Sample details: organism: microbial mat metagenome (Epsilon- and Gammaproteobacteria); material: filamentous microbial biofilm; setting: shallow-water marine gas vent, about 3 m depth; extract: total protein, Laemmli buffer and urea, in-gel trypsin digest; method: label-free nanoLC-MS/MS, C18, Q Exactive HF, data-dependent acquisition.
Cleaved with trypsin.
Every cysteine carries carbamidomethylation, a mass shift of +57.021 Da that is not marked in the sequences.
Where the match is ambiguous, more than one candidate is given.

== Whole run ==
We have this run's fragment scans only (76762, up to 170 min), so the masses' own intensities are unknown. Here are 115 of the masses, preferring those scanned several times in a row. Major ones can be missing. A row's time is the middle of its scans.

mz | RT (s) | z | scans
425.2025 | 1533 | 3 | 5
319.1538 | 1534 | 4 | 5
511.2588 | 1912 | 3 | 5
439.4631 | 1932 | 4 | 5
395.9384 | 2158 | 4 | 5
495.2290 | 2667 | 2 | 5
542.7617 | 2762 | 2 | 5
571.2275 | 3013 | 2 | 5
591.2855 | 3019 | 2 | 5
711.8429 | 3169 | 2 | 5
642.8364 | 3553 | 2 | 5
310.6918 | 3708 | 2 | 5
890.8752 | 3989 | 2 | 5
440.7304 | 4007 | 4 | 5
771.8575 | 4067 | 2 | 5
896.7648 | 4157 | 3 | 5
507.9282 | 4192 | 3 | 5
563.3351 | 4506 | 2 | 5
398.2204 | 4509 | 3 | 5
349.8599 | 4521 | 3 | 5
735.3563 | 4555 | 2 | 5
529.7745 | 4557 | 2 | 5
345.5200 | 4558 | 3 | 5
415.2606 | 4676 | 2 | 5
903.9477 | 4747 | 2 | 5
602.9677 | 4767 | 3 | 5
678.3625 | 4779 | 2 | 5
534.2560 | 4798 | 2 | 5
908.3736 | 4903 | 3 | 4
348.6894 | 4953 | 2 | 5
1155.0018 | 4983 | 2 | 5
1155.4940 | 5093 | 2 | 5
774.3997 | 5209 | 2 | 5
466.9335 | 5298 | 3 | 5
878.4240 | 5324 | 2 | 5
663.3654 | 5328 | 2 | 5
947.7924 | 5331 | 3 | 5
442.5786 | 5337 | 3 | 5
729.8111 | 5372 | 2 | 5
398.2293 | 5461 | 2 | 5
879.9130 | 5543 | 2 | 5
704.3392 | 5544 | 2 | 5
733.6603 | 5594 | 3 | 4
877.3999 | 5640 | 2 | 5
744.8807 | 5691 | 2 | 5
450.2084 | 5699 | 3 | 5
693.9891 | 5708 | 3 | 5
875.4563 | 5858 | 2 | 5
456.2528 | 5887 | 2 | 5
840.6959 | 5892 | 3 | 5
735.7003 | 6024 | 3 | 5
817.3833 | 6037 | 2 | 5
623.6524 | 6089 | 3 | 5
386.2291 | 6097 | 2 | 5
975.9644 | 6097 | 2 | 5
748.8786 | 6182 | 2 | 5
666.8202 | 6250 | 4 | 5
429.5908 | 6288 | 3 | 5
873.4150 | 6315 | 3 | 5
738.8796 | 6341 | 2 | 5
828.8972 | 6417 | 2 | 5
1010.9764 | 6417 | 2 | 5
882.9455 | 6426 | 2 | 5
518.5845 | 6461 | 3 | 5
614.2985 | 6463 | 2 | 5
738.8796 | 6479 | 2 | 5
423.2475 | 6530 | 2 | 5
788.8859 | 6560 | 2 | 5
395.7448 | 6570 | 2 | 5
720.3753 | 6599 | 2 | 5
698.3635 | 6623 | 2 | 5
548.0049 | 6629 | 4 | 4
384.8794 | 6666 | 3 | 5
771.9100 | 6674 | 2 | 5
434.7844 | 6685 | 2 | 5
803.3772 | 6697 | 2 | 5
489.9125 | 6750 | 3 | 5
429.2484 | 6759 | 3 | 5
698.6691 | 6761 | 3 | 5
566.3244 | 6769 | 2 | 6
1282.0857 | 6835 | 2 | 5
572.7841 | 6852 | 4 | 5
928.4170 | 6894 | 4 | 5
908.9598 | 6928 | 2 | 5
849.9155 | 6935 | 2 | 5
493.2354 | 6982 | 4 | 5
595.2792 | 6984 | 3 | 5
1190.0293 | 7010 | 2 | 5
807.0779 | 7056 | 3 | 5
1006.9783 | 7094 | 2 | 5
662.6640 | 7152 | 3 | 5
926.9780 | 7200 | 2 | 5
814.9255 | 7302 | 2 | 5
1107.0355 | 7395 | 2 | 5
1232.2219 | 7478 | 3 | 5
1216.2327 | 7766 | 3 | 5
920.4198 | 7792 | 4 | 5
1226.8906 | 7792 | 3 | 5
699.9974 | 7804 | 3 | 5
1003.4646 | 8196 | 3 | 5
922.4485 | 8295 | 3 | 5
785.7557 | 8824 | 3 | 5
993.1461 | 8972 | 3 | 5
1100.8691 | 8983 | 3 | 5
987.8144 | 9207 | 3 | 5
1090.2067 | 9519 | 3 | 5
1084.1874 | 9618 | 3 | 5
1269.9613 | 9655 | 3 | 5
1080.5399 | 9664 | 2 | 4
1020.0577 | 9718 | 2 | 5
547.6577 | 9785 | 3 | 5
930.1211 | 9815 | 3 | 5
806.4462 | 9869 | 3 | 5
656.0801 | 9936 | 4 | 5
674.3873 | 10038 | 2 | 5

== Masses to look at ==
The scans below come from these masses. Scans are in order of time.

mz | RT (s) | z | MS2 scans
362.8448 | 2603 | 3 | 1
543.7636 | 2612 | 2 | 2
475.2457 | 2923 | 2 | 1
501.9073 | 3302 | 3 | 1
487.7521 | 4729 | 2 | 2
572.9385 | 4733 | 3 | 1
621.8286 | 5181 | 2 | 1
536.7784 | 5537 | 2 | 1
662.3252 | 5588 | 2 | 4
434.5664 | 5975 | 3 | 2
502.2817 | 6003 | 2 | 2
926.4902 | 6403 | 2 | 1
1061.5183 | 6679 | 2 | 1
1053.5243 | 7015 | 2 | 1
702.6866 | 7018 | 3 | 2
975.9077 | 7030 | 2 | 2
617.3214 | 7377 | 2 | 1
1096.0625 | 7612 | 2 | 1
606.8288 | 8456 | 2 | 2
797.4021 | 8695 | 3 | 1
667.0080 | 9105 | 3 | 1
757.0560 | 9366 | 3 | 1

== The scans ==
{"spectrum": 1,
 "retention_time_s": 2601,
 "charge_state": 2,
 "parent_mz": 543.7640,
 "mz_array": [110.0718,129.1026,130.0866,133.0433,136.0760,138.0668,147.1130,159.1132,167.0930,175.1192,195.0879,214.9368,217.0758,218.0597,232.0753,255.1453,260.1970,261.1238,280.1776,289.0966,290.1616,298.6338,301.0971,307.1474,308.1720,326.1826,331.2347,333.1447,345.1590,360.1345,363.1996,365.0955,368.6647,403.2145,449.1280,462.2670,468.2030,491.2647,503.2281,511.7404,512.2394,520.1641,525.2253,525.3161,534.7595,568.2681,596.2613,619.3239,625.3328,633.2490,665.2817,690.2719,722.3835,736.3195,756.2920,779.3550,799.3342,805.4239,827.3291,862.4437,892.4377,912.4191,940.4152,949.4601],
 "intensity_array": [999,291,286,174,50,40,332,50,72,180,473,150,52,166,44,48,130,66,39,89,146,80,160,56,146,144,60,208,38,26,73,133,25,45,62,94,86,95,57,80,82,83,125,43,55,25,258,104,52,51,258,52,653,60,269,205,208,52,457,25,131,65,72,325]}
Ions assigned: y1 (147.1130); y2 (260.1970); y3 (331.2347); y4 (491.2647); y6 (619.3239); y7 (779.3550); y8 (892.4377); y9 (949.4601); b2 (195.0879); b3 (308.1720); b4 (468.2030); b5 (525.2253); b6 (596.2613); b6++ (298.6338); b7 (756.2920); b8 (827.3291); b9 (940.4152); y1-H2O (129.1026); y1-NH3 (130.0866); b3-H2O (290.1616); a2 (167.0930); a3 (280.1776); a6 (568.2681); a8 (799.3342); a9 (912.4191); parent-H2O++ (534.7595); internal AC (232.0753); internal CGA (289.0966); internal CAI (345.1590); internal GACA (360.1345); internal CGAC (449.1280); immonium H (110.0718); immonium C(cam) (133.0433)
ID: HGICGACAIK
Match probability: 0.99
Probably co-isolated: CGM[Oxidation]PYVSTR, charge 2, m/z 543.74; its peaks: y1 (175.1192); b2 (218.0597); y3 (363.1996); b3 (365.0955); y4 (462.2670); y5 (625.3328); y6 (722.3835)

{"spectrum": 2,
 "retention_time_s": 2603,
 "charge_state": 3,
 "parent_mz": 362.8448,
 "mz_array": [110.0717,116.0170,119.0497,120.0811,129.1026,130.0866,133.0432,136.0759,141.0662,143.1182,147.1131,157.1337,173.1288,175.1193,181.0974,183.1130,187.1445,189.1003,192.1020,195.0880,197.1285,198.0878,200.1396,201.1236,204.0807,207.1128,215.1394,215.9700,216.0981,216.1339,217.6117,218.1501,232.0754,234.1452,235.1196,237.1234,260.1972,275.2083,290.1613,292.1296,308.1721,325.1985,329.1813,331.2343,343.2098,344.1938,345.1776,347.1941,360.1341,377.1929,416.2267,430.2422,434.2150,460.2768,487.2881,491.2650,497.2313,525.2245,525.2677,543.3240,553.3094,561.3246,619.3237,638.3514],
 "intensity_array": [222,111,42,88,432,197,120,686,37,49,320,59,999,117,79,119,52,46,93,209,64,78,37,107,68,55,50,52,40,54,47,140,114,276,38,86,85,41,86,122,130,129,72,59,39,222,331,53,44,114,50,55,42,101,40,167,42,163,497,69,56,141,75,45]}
The same neutral mass as scan 1, in a different charge state and at about the same time. The peaks in common include that scan's b2, b3, b5, y1, y2, y3, y4 and y6.
Ions assigned: y1 (147.1131); y2 (260.1972); y3 (331.2343); y4 (491.2650); y6 (619.3237); b2 (195.0880); b3 (308.1721); b5 (525.2245); y1-H2O (129.1026); y1-NH3 (130.0866); b3-H2O (290.1613); a5 (497.2313); internal GACA (360.1341); immonium H (110.0717); immonium C(cam) (133.0432)
ID: HGICGACAIK
Match probability: 0.99

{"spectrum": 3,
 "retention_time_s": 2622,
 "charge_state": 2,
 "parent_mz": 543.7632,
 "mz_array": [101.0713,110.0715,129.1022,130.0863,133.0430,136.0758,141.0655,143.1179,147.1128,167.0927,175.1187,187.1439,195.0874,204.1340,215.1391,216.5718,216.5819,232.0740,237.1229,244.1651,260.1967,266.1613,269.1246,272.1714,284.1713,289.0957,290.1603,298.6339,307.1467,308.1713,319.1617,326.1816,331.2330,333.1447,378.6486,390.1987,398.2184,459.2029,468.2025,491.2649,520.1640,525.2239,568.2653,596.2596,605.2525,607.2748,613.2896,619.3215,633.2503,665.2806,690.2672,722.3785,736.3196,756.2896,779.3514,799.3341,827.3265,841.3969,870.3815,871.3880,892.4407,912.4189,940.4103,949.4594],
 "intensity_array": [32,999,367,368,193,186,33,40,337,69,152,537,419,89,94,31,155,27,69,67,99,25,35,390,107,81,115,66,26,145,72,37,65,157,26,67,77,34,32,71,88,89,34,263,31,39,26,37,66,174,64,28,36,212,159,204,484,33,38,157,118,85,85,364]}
Same neutral mass as scan 2, in a different charge state and at about the same time. Recurring here: scan 2's b2, b3, b5, y1, y2, y3, y4 and y6.
Ions assigned: y1 (147.1128); y2 (260.1967); y3 (331.2330); y4 (491.2649); y6 (619.3215); y7 (779.3514); y8 (892.4407); y9 (949.4594); b2 (195.0874); b3 (308.1713); b4 (468.2025); b5 (525.2239); b6 (596.2596); b6++ (298.6339); b7 (756.2896); b7++ (378.6486); b8 (827.3265); b9 (940.4103); y1-H2O (129.1022); y1-NH3 (130.0863); b3-H2O (290.1603); a2 (167.0927); a6 (568.2653); a8 (799.3341); a9 (912.4189); internal AC (232.0740); internal CGA (289.0957); immonium H (110.0715); immonium C(cam) (133.0430)
ID: HGICGACAIK
Match probability: 0.99

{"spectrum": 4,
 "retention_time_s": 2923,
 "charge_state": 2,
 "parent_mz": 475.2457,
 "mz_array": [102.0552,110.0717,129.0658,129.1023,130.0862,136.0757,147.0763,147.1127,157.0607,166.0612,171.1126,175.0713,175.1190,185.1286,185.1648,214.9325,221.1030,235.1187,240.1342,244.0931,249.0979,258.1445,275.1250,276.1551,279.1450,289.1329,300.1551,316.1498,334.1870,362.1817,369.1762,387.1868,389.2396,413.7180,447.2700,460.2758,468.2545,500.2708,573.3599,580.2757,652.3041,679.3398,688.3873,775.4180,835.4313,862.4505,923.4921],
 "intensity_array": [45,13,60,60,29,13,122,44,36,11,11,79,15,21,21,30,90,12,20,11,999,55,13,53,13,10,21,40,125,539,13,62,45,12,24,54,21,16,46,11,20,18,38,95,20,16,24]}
Ions assigned: y1 (147.1127); y2 (276.1551); y3 (389.2396); y4 (460.2758); y5 (573.3599); y6 (688.3873); y7 (775.4180); y8 (862.4505); b2 (175.0713); y1-H2O (129.1023); y1-NH3 (130.0862); y2-H2O (258.1445); b2-H2O (157.0607); b3-H2O (244.0931); a2 (147.0763); internal DLA (300.1551); internal SDL (316.1498); internal SDLA (387.1868); immonium E (102.0552)
ID: SSSDLAIEK
Match probability: 0.50
Other candidates: SSSDLALEK (0.50)

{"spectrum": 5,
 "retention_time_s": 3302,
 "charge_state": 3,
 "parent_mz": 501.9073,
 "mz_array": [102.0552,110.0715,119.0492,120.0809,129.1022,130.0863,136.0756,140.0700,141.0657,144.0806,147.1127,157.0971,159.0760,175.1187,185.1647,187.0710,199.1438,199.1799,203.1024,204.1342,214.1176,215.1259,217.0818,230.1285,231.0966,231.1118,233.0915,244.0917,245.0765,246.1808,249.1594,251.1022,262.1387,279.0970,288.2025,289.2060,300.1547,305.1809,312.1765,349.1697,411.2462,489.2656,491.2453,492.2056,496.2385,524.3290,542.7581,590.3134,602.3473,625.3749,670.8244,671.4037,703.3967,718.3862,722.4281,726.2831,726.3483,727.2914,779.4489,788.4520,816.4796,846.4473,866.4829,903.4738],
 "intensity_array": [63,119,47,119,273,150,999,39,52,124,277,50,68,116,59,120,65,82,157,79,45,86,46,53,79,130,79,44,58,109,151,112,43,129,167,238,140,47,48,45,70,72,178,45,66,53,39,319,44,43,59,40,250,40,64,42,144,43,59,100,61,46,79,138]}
Ions assigned: y1 (147.1127); y2 (246.1808); y4 (489.2656); y5 (602.3473); y7 (788.4520); y12++ (670.8244); b2 (279.0970); y1-H2O (129.1022); y1-NH3 (130.0863); a2 (251.1022); immonium E (102.0552); immonium H (110.0715); immonium Y (136.0756)
ID: YDENGHSVINEVK
Match probability: 0.99

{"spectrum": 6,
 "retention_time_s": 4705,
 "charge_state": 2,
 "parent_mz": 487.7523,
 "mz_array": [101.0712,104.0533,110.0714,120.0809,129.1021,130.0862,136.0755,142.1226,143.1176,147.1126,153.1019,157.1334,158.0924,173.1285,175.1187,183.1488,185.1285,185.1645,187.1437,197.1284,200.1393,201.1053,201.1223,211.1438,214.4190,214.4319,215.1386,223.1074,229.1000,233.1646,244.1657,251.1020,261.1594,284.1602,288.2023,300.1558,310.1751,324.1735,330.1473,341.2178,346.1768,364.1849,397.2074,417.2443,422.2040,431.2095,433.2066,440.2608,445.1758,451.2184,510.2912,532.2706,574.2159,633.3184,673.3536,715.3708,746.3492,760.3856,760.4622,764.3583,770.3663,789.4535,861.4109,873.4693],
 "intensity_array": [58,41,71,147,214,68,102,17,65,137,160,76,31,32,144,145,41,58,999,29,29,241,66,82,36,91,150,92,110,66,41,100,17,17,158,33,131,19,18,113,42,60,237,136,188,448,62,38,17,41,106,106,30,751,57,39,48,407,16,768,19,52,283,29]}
Ions assigned: y1 (175.1187); y2 (288.2023); y3 (417.2443); y4 (532.2706); y5 (633.3184); y6 (764.3583); y7 (861.4109); y7++ (431.2095); b2 (211.1438); y1-NH3 (158.0924); y6-H2O (746.3492); y7-H2O++ (422.2040); b3-H2O (324.1735); a2 (183.1488); internal PM-CO (201.1053); internal PM (229.1000); internal PMT (330.1473); internal PMTD (445.1758); internal PMTDE (574.2159); immonium M (104.0533)
ID: LPMTDELR
Match probability: 0.99

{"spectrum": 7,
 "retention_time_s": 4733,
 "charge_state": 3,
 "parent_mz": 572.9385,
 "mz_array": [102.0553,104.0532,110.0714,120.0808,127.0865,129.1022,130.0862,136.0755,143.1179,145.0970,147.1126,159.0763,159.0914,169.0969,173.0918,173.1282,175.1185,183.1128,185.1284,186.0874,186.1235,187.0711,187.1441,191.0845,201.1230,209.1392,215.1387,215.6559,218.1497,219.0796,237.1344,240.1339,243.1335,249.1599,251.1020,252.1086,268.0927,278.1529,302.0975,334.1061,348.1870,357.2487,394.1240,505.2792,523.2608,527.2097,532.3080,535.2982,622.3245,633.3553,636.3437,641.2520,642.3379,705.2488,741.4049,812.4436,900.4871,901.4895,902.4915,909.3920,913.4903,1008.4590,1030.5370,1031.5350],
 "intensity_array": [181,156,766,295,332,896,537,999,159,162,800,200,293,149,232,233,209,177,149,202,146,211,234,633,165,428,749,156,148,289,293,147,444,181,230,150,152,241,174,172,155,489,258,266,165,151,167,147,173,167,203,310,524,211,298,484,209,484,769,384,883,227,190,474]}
Ions assigned: y1 (147.1126); y2 (218.1497); y5 (523.2608); y6 (622.3245); b2 (159.0763); b9 (909.3920); y1-H2O (129.1022); y1-NH3 (130.0862); y2-NH3 (201.1230); immonium M (104.0532)
ID: TGASSMKDMGKVM[Oxidation]GTAK isolated at M+1
Match probability: 0.65

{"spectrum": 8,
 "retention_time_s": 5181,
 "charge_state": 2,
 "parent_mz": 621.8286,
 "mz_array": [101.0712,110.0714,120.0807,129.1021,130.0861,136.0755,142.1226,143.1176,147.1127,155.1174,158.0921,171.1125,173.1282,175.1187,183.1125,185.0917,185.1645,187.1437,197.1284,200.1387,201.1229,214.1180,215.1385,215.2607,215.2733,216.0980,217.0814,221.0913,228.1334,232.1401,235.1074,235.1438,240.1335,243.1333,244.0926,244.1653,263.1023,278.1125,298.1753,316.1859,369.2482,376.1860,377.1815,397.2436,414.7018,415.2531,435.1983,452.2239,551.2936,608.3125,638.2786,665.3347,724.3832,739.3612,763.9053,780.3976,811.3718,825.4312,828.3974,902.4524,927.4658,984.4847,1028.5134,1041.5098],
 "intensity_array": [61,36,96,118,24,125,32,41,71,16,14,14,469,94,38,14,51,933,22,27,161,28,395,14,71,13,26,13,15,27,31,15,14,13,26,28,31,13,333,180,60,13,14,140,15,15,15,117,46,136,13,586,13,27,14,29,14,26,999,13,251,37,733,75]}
Ions assigned: y1 (175.1187); y2 (232.1401); y4 (452.2239); y5 (551.2936); y6 (608.3125); y7 (665.3347); y8 (828.3974); y8++ (414.7018); y9 (927.4658); y10 (1028.5134); b2 (215.1385); b3 (316.1859); b4 (415.2531); y1-NH3 (158.0921); y4-NH3 (435.1983); y8-NH3 (811.3718); b2-H2O (197.1284); b3-H2O (298.1753); b4-H2O (397.2436); a2 (187.1437); internal TV-CO (173.1282); internal TV-H2O (183.1125); internal TV (201.1229); internal GGV (214.1180); internal YG (221.0913); internal YGG (278.1125); internal VYGG (377.1815); immonium Y (136.0755)
ID: TITVYGGVGYGR
Match probability: 0.98

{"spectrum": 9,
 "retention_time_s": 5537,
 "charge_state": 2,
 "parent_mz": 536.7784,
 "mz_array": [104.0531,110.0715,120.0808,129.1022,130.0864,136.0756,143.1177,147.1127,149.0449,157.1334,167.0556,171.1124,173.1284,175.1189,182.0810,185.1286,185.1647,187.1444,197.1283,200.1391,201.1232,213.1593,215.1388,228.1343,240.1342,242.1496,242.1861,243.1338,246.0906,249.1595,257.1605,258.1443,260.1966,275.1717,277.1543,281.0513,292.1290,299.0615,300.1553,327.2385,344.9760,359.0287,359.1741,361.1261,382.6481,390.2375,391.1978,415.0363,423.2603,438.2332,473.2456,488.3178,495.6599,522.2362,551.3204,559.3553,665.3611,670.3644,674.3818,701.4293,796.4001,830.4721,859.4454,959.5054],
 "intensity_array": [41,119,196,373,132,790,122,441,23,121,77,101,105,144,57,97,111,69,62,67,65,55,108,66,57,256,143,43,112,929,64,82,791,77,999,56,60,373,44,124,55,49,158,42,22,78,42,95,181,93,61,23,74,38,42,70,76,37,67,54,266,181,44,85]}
Ions assigned: y1 (147.1127); y2 (275.1717); y3 (438.2332); y4 (551.3204); y5 (665.3611); y6 (796.4001); b2 (277.1543); b4 (522.2362); y1-H2O (129.1022); y1-NH3 (130.0864); y2-H2O (257.1605); y2-NH3 (258.1443); a2 (249.1595); internal NL-CO (200.1391); internal NL (228.1343); internal MN (246.0906); internal YQ (292.1290); internal IMN (359.1741); internal NLY (391.1978); immonium M (104.0531); immonium Y (136.0756)
ID: YIMNLYQK
Match probability: 0.95

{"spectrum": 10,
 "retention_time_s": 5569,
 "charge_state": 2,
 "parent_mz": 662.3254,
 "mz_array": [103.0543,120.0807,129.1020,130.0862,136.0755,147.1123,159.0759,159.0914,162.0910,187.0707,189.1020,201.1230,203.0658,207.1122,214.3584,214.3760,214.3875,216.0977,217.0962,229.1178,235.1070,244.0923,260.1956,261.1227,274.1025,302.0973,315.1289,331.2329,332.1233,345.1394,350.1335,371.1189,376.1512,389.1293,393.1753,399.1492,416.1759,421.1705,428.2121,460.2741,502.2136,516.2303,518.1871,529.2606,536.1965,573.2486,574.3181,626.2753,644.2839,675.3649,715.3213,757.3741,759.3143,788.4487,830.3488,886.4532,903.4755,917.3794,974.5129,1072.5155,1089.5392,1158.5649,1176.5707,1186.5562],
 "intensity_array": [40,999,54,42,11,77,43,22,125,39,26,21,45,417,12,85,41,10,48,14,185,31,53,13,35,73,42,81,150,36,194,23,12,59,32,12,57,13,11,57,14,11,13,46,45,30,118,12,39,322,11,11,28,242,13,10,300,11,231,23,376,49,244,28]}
Ions assigned: y1 (147.1123); y2 (260.1956); y3 (331.2329); y4 (460.2741); y8 (903.4755); y9 (974.5129); y10 (1089.5392); y11 (1176.5707); b2 (235.1070); b3 (350.1335); b4 (421.1705); y1-H2O (129.1020); y1-NH3 (130.0862); y8-NH3 (886.4532); y10-NH3 (1072.5155); y11-H2O (1158.5649); b2-H2O (217.0962); b3-H2O (332.1233); a2 (207.1122); a4 (393.1753); internal DA-CO (159.0759); internal DA (187.0707); internal SD (203.0658); internal SDA (274.1025); immonium F (120.0807)
ID: FSDATLNS[Formyl]EALK
Match probability: 0.45
Other candidates: FSDAT[Formyl]LNSEALK (0.40)

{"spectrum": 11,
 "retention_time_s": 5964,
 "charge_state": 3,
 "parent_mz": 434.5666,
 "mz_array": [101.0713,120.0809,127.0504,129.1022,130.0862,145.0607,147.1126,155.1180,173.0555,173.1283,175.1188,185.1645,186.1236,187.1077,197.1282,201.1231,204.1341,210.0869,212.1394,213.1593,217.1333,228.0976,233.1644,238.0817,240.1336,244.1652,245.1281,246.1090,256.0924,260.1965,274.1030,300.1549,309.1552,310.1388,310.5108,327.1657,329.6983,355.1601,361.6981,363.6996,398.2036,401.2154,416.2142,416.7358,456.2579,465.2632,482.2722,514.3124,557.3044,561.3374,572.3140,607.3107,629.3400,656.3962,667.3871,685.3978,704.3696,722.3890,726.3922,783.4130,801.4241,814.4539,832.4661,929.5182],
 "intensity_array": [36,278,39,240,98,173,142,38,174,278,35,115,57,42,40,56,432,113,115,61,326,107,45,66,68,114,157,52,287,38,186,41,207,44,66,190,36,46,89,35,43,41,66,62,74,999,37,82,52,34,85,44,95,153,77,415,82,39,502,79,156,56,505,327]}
Ions assigned: y1 (147.1126); y2 (204.1341); y4 (416.2142); y5 (572.3140); y6 (685.3978); y7 (832.4661); y7++ (416.7358); y8 (929.5182); y8++ (465.2632); b2 (173.0555); b3 (274.1030); y1-H2O (129.1022); y1-NH3 (130.0862); y2-H2O (186.1236); y2-NH3 (187.1077); y4-H2O (398.2036); y6-H2O (667.3871); y7-H2O (814.4539); y8-H2O++ (456.2579); b3-H2O (256.0924); b4-H2O (355.1601); a2 (145.0607); a3 (246.1090); internal TV-CO (173.1283); internal VP (197.1282); internal TV (201.1231); internal PF-CO (217.1333); internal PF (245.1281); internal LRPD (482.2722); internal PFLR (514.3124); internal PFLRPD (726.3922); immonium F (120.0809)
ID: N[Deamidated]GTVPFLRPDGK
Match probability: 0.98

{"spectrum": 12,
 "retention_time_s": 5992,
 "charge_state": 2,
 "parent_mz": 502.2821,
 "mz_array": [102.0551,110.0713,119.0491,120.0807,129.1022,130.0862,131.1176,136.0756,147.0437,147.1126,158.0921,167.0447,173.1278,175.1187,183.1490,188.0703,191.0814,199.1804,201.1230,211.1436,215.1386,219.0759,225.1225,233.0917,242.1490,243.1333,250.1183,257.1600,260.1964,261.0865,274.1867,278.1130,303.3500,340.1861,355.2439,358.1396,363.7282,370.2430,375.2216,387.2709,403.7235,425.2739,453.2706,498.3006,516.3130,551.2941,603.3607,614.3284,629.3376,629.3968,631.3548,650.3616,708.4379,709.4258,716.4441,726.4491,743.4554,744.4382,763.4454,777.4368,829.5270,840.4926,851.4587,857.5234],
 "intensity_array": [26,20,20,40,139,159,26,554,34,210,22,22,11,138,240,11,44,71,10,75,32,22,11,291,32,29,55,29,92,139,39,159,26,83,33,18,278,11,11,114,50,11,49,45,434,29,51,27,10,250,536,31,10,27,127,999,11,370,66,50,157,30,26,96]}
Ions assigned: y1 (175.1187); y2 (274.1867); y3 (387.2709); y4 (516.3130); y5 (629.3968); y6 (726.4491); y6++ (363.7282); y7 (840.4926); b2 (278.1130); y1-NH3 (158.0921); y2-NH3 (257.1600); y3-NH3 (370.2430); y4-H2O (498.3006); y6-H2O (708.4379); y6-NH3 (709.4258); b2-NH3 (261.0865); b3-NH3 (358.1396); a2 (250.1183); internal PI-CO (183.1490); internal PI (211.1436); internal IE-CO (215.1386); internal IE-H2O (225.1225); internal IE (243.1333); internal PIE (340.1861); internal PIEI (453.2706); immonium E (102.0551); immonium Y (136.0756)
ID: YNPIEIVR
Match probability: 0.99

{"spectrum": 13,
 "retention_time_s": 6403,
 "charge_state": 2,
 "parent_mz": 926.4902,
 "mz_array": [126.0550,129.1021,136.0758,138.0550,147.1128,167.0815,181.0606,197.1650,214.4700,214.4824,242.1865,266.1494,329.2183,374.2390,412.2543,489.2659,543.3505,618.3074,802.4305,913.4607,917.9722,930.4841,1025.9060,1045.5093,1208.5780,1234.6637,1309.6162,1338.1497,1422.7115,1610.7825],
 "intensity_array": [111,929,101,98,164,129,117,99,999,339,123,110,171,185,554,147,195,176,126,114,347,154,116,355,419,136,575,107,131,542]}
Ions assigned: y1 (147.1128); y3 (374.2390); y4 (489.2659); y5 (618.3074); y7 (802.4305); y8 (930.4841); y9 (1045.5093); y10 (1208.5780); y11 (1309.6162); y12 (1422.7115); y14 (1610.7825); b2 (242.1865); b3 (329.2183); b5 (543.3505); b11 (1234.6637); y1-H2O (129.1021); y8-NH3 (913.4607); b4-H2O (412.2543); parent-NH3++ (917.9722); immonium Y (136.0758)
ID: KLSTLTYDQALEDNIK
Match probability: 0.99

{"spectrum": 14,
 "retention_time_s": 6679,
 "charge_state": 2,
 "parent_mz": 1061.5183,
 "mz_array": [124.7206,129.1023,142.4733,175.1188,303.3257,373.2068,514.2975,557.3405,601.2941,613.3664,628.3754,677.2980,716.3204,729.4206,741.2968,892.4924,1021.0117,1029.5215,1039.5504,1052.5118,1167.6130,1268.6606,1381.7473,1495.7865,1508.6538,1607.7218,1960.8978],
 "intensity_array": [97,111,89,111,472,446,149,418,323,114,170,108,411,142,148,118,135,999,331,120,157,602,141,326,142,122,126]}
Ions assigned: y1 (175.1188); y5 (557.3405); y6 (628.3754); y7 (729.4206); y8 (892.4924); y9 (1039.5504); y10 (1167.6130); y11 (1268.6606); y12 (1381.7473); y13 (1495.7865); b6 (741.2968); b6-CH4SO (677.2980); parent-CH4SO++ (1029.5215); parent-H2O++ (1052.5118)
ID: M[Oxidation]VQDHNITQFYTAPTAIR
Match probability: 0.99

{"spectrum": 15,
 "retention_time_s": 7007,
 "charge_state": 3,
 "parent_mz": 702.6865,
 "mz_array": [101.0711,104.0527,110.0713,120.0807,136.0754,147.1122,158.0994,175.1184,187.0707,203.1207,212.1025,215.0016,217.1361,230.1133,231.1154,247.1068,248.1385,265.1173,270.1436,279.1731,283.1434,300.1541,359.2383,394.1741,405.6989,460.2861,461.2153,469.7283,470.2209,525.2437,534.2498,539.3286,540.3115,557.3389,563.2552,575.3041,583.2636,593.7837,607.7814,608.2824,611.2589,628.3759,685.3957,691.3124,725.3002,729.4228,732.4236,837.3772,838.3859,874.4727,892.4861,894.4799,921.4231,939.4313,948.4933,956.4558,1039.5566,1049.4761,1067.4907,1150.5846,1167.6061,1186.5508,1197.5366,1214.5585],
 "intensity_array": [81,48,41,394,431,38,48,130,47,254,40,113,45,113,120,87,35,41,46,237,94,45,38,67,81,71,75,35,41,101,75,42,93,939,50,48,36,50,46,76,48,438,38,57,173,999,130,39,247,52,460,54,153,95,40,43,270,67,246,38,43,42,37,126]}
Compared with scan 14, this peptide measures about 15.98 Da lighter. The peaks in common include scan 14's y1, y5, y6, y7, y8, y9 and y10. Moved by the same mass: scan 14's b6 to 725.3002.
Ions assigned: y1 (175.1184); y3 (359.2383); y4 (460.2861); y5 (557.3389); y5++ (279.1731); y6 (628.3759); y7 (729.4228); y8 (892.4861); y9 (1039.5566); y10 (1167.6061); b2 (231.1154); b5 (611.2589); b6 (725.3002); b7 (838.3859); b8 (939.4313); b8++ (470.2209); b9 (1067.4907); b9++ (534.2498); b10 (1214.5585); b10++ (607.7814); y5-H2O (539.3286); y5-NH3 (540.3115); y8-H2O (874.4727); y10-NH3 (1150.5846); y10-H2O++ (575.3041); b8-H2O (921.4231); b8-H2O++ (461.2153); b9-H2O (1049.4761); b9-H2O++ (525.2437); b10-NH3 (1197.5366); a2 (203.1207); a5 (583.2636); internal TQ-H2O (212.1025); internal TQ (230.1133); internal YT-H2O (247.1068); internal YT (265.1173); internal TAP (270.1436); immonium Q (101.0711); immonium M (104.0527); immonium H (110.0713); immonium F (120.0807); immonium Y (136.0754)
ID: MVQDHNITQFYTAPTAIR
Match probability: 0.99

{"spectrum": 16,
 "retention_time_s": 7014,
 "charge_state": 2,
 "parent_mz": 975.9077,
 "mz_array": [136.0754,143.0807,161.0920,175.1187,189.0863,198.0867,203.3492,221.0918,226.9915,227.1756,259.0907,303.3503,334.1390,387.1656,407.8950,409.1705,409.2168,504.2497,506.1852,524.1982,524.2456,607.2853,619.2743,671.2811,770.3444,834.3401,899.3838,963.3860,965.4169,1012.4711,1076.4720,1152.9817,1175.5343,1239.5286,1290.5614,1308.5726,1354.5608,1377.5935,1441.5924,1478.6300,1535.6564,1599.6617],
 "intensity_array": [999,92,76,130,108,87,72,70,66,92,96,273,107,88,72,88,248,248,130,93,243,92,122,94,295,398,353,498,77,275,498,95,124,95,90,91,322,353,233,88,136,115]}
Ions assigned: y1 (175.1187); y3 (409.2168); y4 (524.2456); y5 (671.2811); y6 (834.3401); y7 (963.3860); y8 (1076.4720); y9 (1239.5286); y10 (1354.5608); y11 (1441.5924); y13 (1599.6617); b2 (189.0863); b4 (409.1705); y5-CH4SO (607.2853); y6-CH4SO (770.3444); y7-CH4SO (899.3838); y8-CH4SO (1012.4711); y9-CH4SO (1175.5343); y10-CH4SO (1290.5614); y11-CH4SO (1377.5935); y13-CH4SO (1535.6564); b3-H2O (334.1390); a2 (161.0920); internal YG (221.0918); immonium Y (136.0754)
ID: STYGTSDYLEYM[Oxidation]DSFR
Match probability: 0.99

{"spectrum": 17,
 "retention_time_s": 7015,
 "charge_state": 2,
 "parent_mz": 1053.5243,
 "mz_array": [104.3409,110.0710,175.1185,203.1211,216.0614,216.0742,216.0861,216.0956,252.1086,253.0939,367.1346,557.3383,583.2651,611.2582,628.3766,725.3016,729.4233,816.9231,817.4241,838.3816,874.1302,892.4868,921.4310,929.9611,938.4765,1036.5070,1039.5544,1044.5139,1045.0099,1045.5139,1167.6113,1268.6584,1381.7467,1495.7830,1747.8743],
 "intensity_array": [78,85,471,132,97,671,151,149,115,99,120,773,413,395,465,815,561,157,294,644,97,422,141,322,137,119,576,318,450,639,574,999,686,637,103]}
The same neutral mass as scan 15, at another charge and at about the same time. Recurring here: scan 15's b7, y1, y5, y6, y7, y8, y9 and y10.
Ions assigned: y1 (175.1185); y5 (557.3383); y6 (628.3766); y7 (729.4233); y8 (892.4868); y9 (1039.5544); y10 (1167.6113); y11 (1268.6584); y12 (1381.7467); y13 (1495.7830); y14++ (816.9231); y15 (1747.8743); y16++ (938.4765); b5 (611.2582); b6 (725.3016); b7 (838.3816); y16-NH3++ (929.9611); a2 (203.1211); a5 (583.2651); parent-H2O++ (1044.5139); parent-NH3++ (1045.0099); internal HN (252.1086); internal DH (253.0939); internal DHN (367.1346); immonium H (110.0710); y14++ isotope (817.4241); parent-NH3++ isotope (1045.5139)
ID: MVQDHNITQFYTAPTAIR
Match probability: 0.99

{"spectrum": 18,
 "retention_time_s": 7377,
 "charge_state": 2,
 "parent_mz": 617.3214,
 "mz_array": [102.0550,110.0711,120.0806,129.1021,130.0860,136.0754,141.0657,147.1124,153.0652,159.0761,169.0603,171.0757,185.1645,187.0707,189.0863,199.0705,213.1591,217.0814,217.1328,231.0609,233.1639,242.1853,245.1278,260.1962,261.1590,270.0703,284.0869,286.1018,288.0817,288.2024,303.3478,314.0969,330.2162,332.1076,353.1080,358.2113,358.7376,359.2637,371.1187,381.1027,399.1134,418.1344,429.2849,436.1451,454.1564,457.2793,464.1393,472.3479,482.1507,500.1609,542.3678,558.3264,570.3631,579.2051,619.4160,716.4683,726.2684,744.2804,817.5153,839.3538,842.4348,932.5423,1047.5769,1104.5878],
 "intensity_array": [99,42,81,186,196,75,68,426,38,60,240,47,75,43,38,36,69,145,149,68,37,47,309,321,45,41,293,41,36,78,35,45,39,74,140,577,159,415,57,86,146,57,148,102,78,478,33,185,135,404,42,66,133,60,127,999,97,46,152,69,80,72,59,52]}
Ions assigned: y1 (147.1124); y2 (260.1962); y3 (359.2637); y4 (472.3479); y5 (619.4160); y6 (716.4683); y6++ (358.7376); y7 (817.5153); y8 (932.5423); y9 (1047.5769); y10 (1104.5878); b2 (187.0707); y1-H2O (129.1021); y1-NH3 (130.0860); y2-H2O (242.1853); b2-H2O (169.0603); b3-H2O (284.0869); b4-H2O (399.1134); b5-H2O (500.1609); b7-H2O (744.2804); a1 (102.0550); a2 (159.0761); internal IV-CO (185.1645); internal DT-CO (189.0863); internal DT-H2O (199.0705); internal IV (213.1591); internal DT (217.0814); internal PF-CO (217.1328); internal DD (231.0609); internal FI-CO (233.1639); internal PF (245.1278); internal FI (261.1590); internal GDD (288.0817); internal DDT-H2O (314.0969); internal DDT (332.1076); internal PFI (358.2113); internal PFIV (457.2793); internal PFIVI (570.3631); immonium F (120.0806)
ID: EGDDTPFIVIK
Match probability: 0.99

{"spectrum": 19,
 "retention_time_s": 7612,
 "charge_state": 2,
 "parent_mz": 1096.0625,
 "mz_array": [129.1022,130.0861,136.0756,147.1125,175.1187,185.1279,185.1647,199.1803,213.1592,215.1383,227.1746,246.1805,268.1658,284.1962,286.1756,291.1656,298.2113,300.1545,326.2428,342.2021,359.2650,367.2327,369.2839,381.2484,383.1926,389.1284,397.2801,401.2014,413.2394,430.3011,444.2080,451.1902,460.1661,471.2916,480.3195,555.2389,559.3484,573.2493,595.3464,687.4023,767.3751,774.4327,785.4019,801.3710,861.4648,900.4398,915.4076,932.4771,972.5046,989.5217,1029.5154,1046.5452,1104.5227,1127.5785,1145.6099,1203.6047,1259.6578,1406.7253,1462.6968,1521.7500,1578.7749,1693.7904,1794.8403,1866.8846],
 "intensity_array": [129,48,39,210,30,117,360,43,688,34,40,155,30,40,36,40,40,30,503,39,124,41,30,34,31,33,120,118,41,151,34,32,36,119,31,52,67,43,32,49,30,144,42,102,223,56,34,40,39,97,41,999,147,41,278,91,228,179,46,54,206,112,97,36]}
Ions assigned: y1 (147.1125); y2 (246.1805); y3 (359.2650); y4 (430.3011); y5 (559.3484); y6 (687.4023); y7 (774.4327); y8 (861.4648); y9 (989.5217); y10 (1046.5452); y11 (1145.6099); y12 (1259.6578); y13 (1406.7253); y14 (1521.7500); y15 (1578.7749); y16 (1693.7904); y17 (1794.8403); b2 (213.1592); b3 (326.2428); b4 (397.2801); b8 (785.4019); b9 (932.4771); y1-H2O (129.1022); y1-NH3 (130.0861); y9-NH3 (972.5046); y10-NH3 (1029.5154); b5-H2O (480.3195); b6-H2O (595.3464); b11-H2O (1127.5785); a2 (185.1647); a4 (369.2839); internal LA (185.1279); internal IL-CO (199.1803); internal IL (227.1746); internal LAT-H2O (268.1658); internal ALV (284.1962); internal LAT (286.1756); internal ILA (298.2113); internal TDGD (389.1284); internal LATD (401.2014); internal EALV (413.2394)
ID: VILATDGDFNVGQSSQEALVK
Match probability: 0.99

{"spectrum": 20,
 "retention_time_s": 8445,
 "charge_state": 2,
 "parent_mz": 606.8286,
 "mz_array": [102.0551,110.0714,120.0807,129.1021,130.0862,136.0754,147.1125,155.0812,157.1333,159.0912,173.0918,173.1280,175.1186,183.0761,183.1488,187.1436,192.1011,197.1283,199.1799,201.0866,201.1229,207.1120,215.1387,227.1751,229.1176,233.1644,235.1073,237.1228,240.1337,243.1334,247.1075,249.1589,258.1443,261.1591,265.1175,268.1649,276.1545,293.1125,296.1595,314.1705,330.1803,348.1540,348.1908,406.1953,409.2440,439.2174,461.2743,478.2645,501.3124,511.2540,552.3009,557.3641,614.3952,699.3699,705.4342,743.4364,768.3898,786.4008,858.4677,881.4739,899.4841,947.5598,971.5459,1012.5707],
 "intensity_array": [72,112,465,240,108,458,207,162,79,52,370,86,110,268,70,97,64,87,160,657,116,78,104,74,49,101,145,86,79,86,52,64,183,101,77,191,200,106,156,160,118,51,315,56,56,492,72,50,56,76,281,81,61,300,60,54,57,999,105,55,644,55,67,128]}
Ions assigned: y1 (147.1125); y2 (276.1545); y3 (439.2174); y4 (552.3009); y5 (699.3699); y6 (786.4008); y7 (899.4841); y8 (1012.5707); b2 (201.0866); b3 (314.1705); y1-H2O (129.1021); y1-NH3 (130.0862); y2-H2O (258.1443); y6-H2O (768.3898); y7-H2O (881.4739); b2-H2O (183.0761); b3-H2O (296.1595); b4-H2O (409.2440); a1 (102.0551); a2 (173.0918); internal LS-CO (173.1280); internal IL-CO (199.1799); internal LS (201.1229); internal SF-CO (207.1120); internal IL (227.1751); internal FL-CO (233.1644); internal SF (235.1073); internal FL (261.1591); internal YE-CO (265.1175); internal YE (293.1125); internal LSF-H2O (330.1803); internal LSF (348.1908); internal LYE (406.1953); internal ILSF (461.2743); internal SFLY (511.2540); immonium F (120.0807); immonium Y (136.0754)
ID: EAILSFLYEK
Match probability: 0.99

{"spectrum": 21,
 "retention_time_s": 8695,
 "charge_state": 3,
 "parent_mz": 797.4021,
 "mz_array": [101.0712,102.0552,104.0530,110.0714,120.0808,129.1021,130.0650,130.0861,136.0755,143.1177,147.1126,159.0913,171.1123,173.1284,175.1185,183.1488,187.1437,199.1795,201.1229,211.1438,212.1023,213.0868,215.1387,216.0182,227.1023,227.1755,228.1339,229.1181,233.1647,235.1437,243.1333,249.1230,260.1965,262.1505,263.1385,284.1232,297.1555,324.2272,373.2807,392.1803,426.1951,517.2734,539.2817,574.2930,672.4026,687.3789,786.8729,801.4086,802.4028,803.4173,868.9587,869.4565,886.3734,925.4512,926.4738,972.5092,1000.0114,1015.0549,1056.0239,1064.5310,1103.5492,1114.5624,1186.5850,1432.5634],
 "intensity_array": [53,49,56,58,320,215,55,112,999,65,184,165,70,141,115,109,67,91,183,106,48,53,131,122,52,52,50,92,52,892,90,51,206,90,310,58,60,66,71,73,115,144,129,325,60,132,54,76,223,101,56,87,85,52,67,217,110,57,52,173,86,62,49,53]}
Ions assigned: y1 (147.1126); y2 (260.1965); y3 (373.2807); y3++ (187.1437); y11++ (672.4026); y14++ (868.9587); y15++ (926.4738); y16++ (1000.0114); y17++ (1064.5310); b2 (263.1385); b3 (392.1803); y1-H2O (129.1021); y1-NH3 (130.0861); y17-NH3++ (1056.0239); a2 (235.1437); internal PL-CO (183.1488); internal LL-CO (199.1795); internal VE-CO (201.1229); internal PL (211.1438); internal EP (227.1023); internal LL (227.1755); internal VE (229.1181); internal PLL (324.2272); immonium E (102.0552); immonium F (120.0808); immonium Y (136.0755); y14++ isotope (869.4565)
ID: YVEFDYDDFNRTEPLLLLK
Match probability: 0.90

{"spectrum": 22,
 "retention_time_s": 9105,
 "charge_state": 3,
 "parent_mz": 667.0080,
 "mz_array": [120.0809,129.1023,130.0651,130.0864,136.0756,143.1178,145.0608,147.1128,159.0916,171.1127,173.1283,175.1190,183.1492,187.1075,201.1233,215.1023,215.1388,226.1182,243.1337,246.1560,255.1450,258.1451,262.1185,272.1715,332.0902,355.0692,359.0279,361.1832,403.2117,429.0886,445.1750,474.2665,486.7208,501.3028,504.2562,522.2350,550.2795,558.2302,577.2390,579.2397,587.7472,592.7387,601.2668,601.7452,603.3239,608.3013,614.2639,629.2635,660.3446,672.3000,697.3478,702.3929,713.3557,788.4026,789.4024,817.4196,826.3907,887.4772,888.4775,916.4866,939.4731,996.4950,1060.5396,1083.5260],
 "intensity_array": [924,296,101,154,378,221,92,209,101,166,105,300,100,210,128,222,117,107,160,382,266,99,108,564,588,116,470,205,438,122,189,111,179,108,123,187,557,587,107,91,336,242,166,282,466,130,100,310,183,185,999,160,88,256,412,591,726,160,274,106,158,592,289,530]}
Ions assigned: y1 (175.1190); y2 (272.1715); y3 (403.2117); y4 (550.2795); y5 (697.3478); y6 (826.3907); y7 (939.4731); y8 (996.4950); y9 (1083.5260); b5 (504.2562); b6 (603.3239); b7 (702.3929); b8 (817.4196); b9 (916.4866); b11 (1060.5396); y2-NH3 (255.1450); b2-NH3 (226.1182); internal GL-CO (143.1178); internal SG (145.0608); internal GL (171.1127); internal VS (187.1075); internal VD (215.1023); internal LE-CO (215.1388); internal LE (243.1337); internal SGL (258.1451); internal GGF (262.1185); immonium F (120.0809)
ID: NKGGFVVDVSGLEFFMPR
Match probability: 0.99

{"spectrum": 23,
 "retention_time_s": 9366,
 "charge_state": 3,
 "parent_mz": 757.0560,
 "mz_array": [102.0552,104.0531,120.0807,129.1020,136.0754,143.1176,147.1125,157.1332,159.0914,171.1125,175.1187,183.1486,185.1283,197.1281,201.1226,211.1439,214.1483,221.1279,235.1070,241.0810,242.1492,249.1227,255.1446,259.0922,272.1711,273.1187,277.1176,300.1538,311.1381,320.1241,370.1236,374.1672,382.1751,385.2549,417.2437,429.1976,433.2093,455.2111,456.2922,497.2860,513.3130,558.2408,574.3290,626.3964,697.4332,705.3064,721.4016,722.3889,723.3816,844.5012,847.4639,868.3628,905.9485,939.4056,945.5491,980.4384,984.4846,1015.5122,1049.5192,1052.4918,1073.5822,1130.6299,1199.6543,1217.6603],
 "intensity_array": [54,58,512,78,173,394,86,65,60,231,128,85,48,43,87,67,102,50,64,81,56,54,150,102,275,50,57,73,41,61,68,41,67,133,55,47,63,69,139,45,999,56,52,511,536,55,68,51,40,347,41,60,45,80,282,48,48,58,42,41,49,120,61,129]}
Ions assigned: y1 (175.1187); y2 (272.1711); y3 (385.2549); y4 (456.2922); y5 (513.3130); y6 (626.3964); y7 (697.4332); y8 (844.5012); y9 (945.5491); y11 (1130.6299); y12 (1217.6603); b2 (171.1125); b3 (300.1538); b4 (429.1976); b5 (558.2408); b6 (705.3064); b7 (868.3628); b8 (939.4056); b9 (1052.4918); y2-NH3 (255.1446); y12-H2O (1199.6543); a2 (143.1176); internal AL-CO (157.1332); internal LP-CO (183.1486); internal AL (185.1283); internal LS (201.1226); internal LP (211.1439); internal TF-CO (221.1279); internal YA (235.1070); internal EE-H2O (241.0810); internal ALG (242.1492); internal TF (249.1227); internal EE (259.0922); internal SGQ (273.1187); internal EF (277.1176); internal FY (311.1381); internal SGQT (374.1672); internal FYA (382.1751); immonium E (102.0552); immonium F (120.0807); immonium Y (136.0754)
ID: GIEEEFYALSGQTFALGALPR
Match probability: 0.99

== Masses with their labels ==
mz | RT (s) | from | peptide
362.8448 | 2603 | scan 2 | HGICGACAIK
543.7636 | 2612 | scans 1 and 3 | HGICGACAIK
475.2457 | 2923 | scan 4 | SSSDLAIEK (I or L uncertain)
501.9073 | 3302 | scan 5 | YDENGHSVINEVK
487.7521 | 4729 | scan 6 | LPMTDELR
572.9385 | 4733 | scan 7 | TGASSMKDMGKVM[Oxidation]GTAK isolated at M+1 (uncertain)
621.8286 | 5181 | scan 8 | TITVYGGVGYGR
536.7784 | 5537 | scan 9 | YIMNLYQK
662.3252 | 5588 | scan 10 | FSDATLNS[Formyl]EALK (site uncertain)
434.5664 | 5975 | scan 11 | N[Deamidated]GTVPFLRPDGK
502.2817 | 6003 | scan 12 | YNPIEIVR
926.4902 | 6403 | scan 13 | KLSTLTYDQALEDNIK
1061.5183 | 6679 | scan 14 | M[Oxidation]VQDHNITQFYTAPTAIR
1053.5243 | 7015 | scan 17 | MVQDHNITQFYTAPTAIR
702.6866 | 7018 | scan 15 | MVQDHNITQFYTAPTAIR
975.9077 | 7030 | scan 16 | STYGTSDYLEYM[Oxidation]DSFR
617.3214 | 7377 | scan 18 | EGDDTPFIVIK
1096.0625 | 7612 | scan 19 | VILATDGDFNVGQSSQEALVK
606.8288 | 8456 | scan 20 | EAILSFLYEK
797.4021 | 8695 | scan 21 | YVEFDYDDFNRTEPLLLLK
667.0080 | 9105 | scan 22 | NKGGFVVDVSGLEFFMPR
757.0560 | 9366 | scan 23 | GIEEEFYALSGQTFALGALPR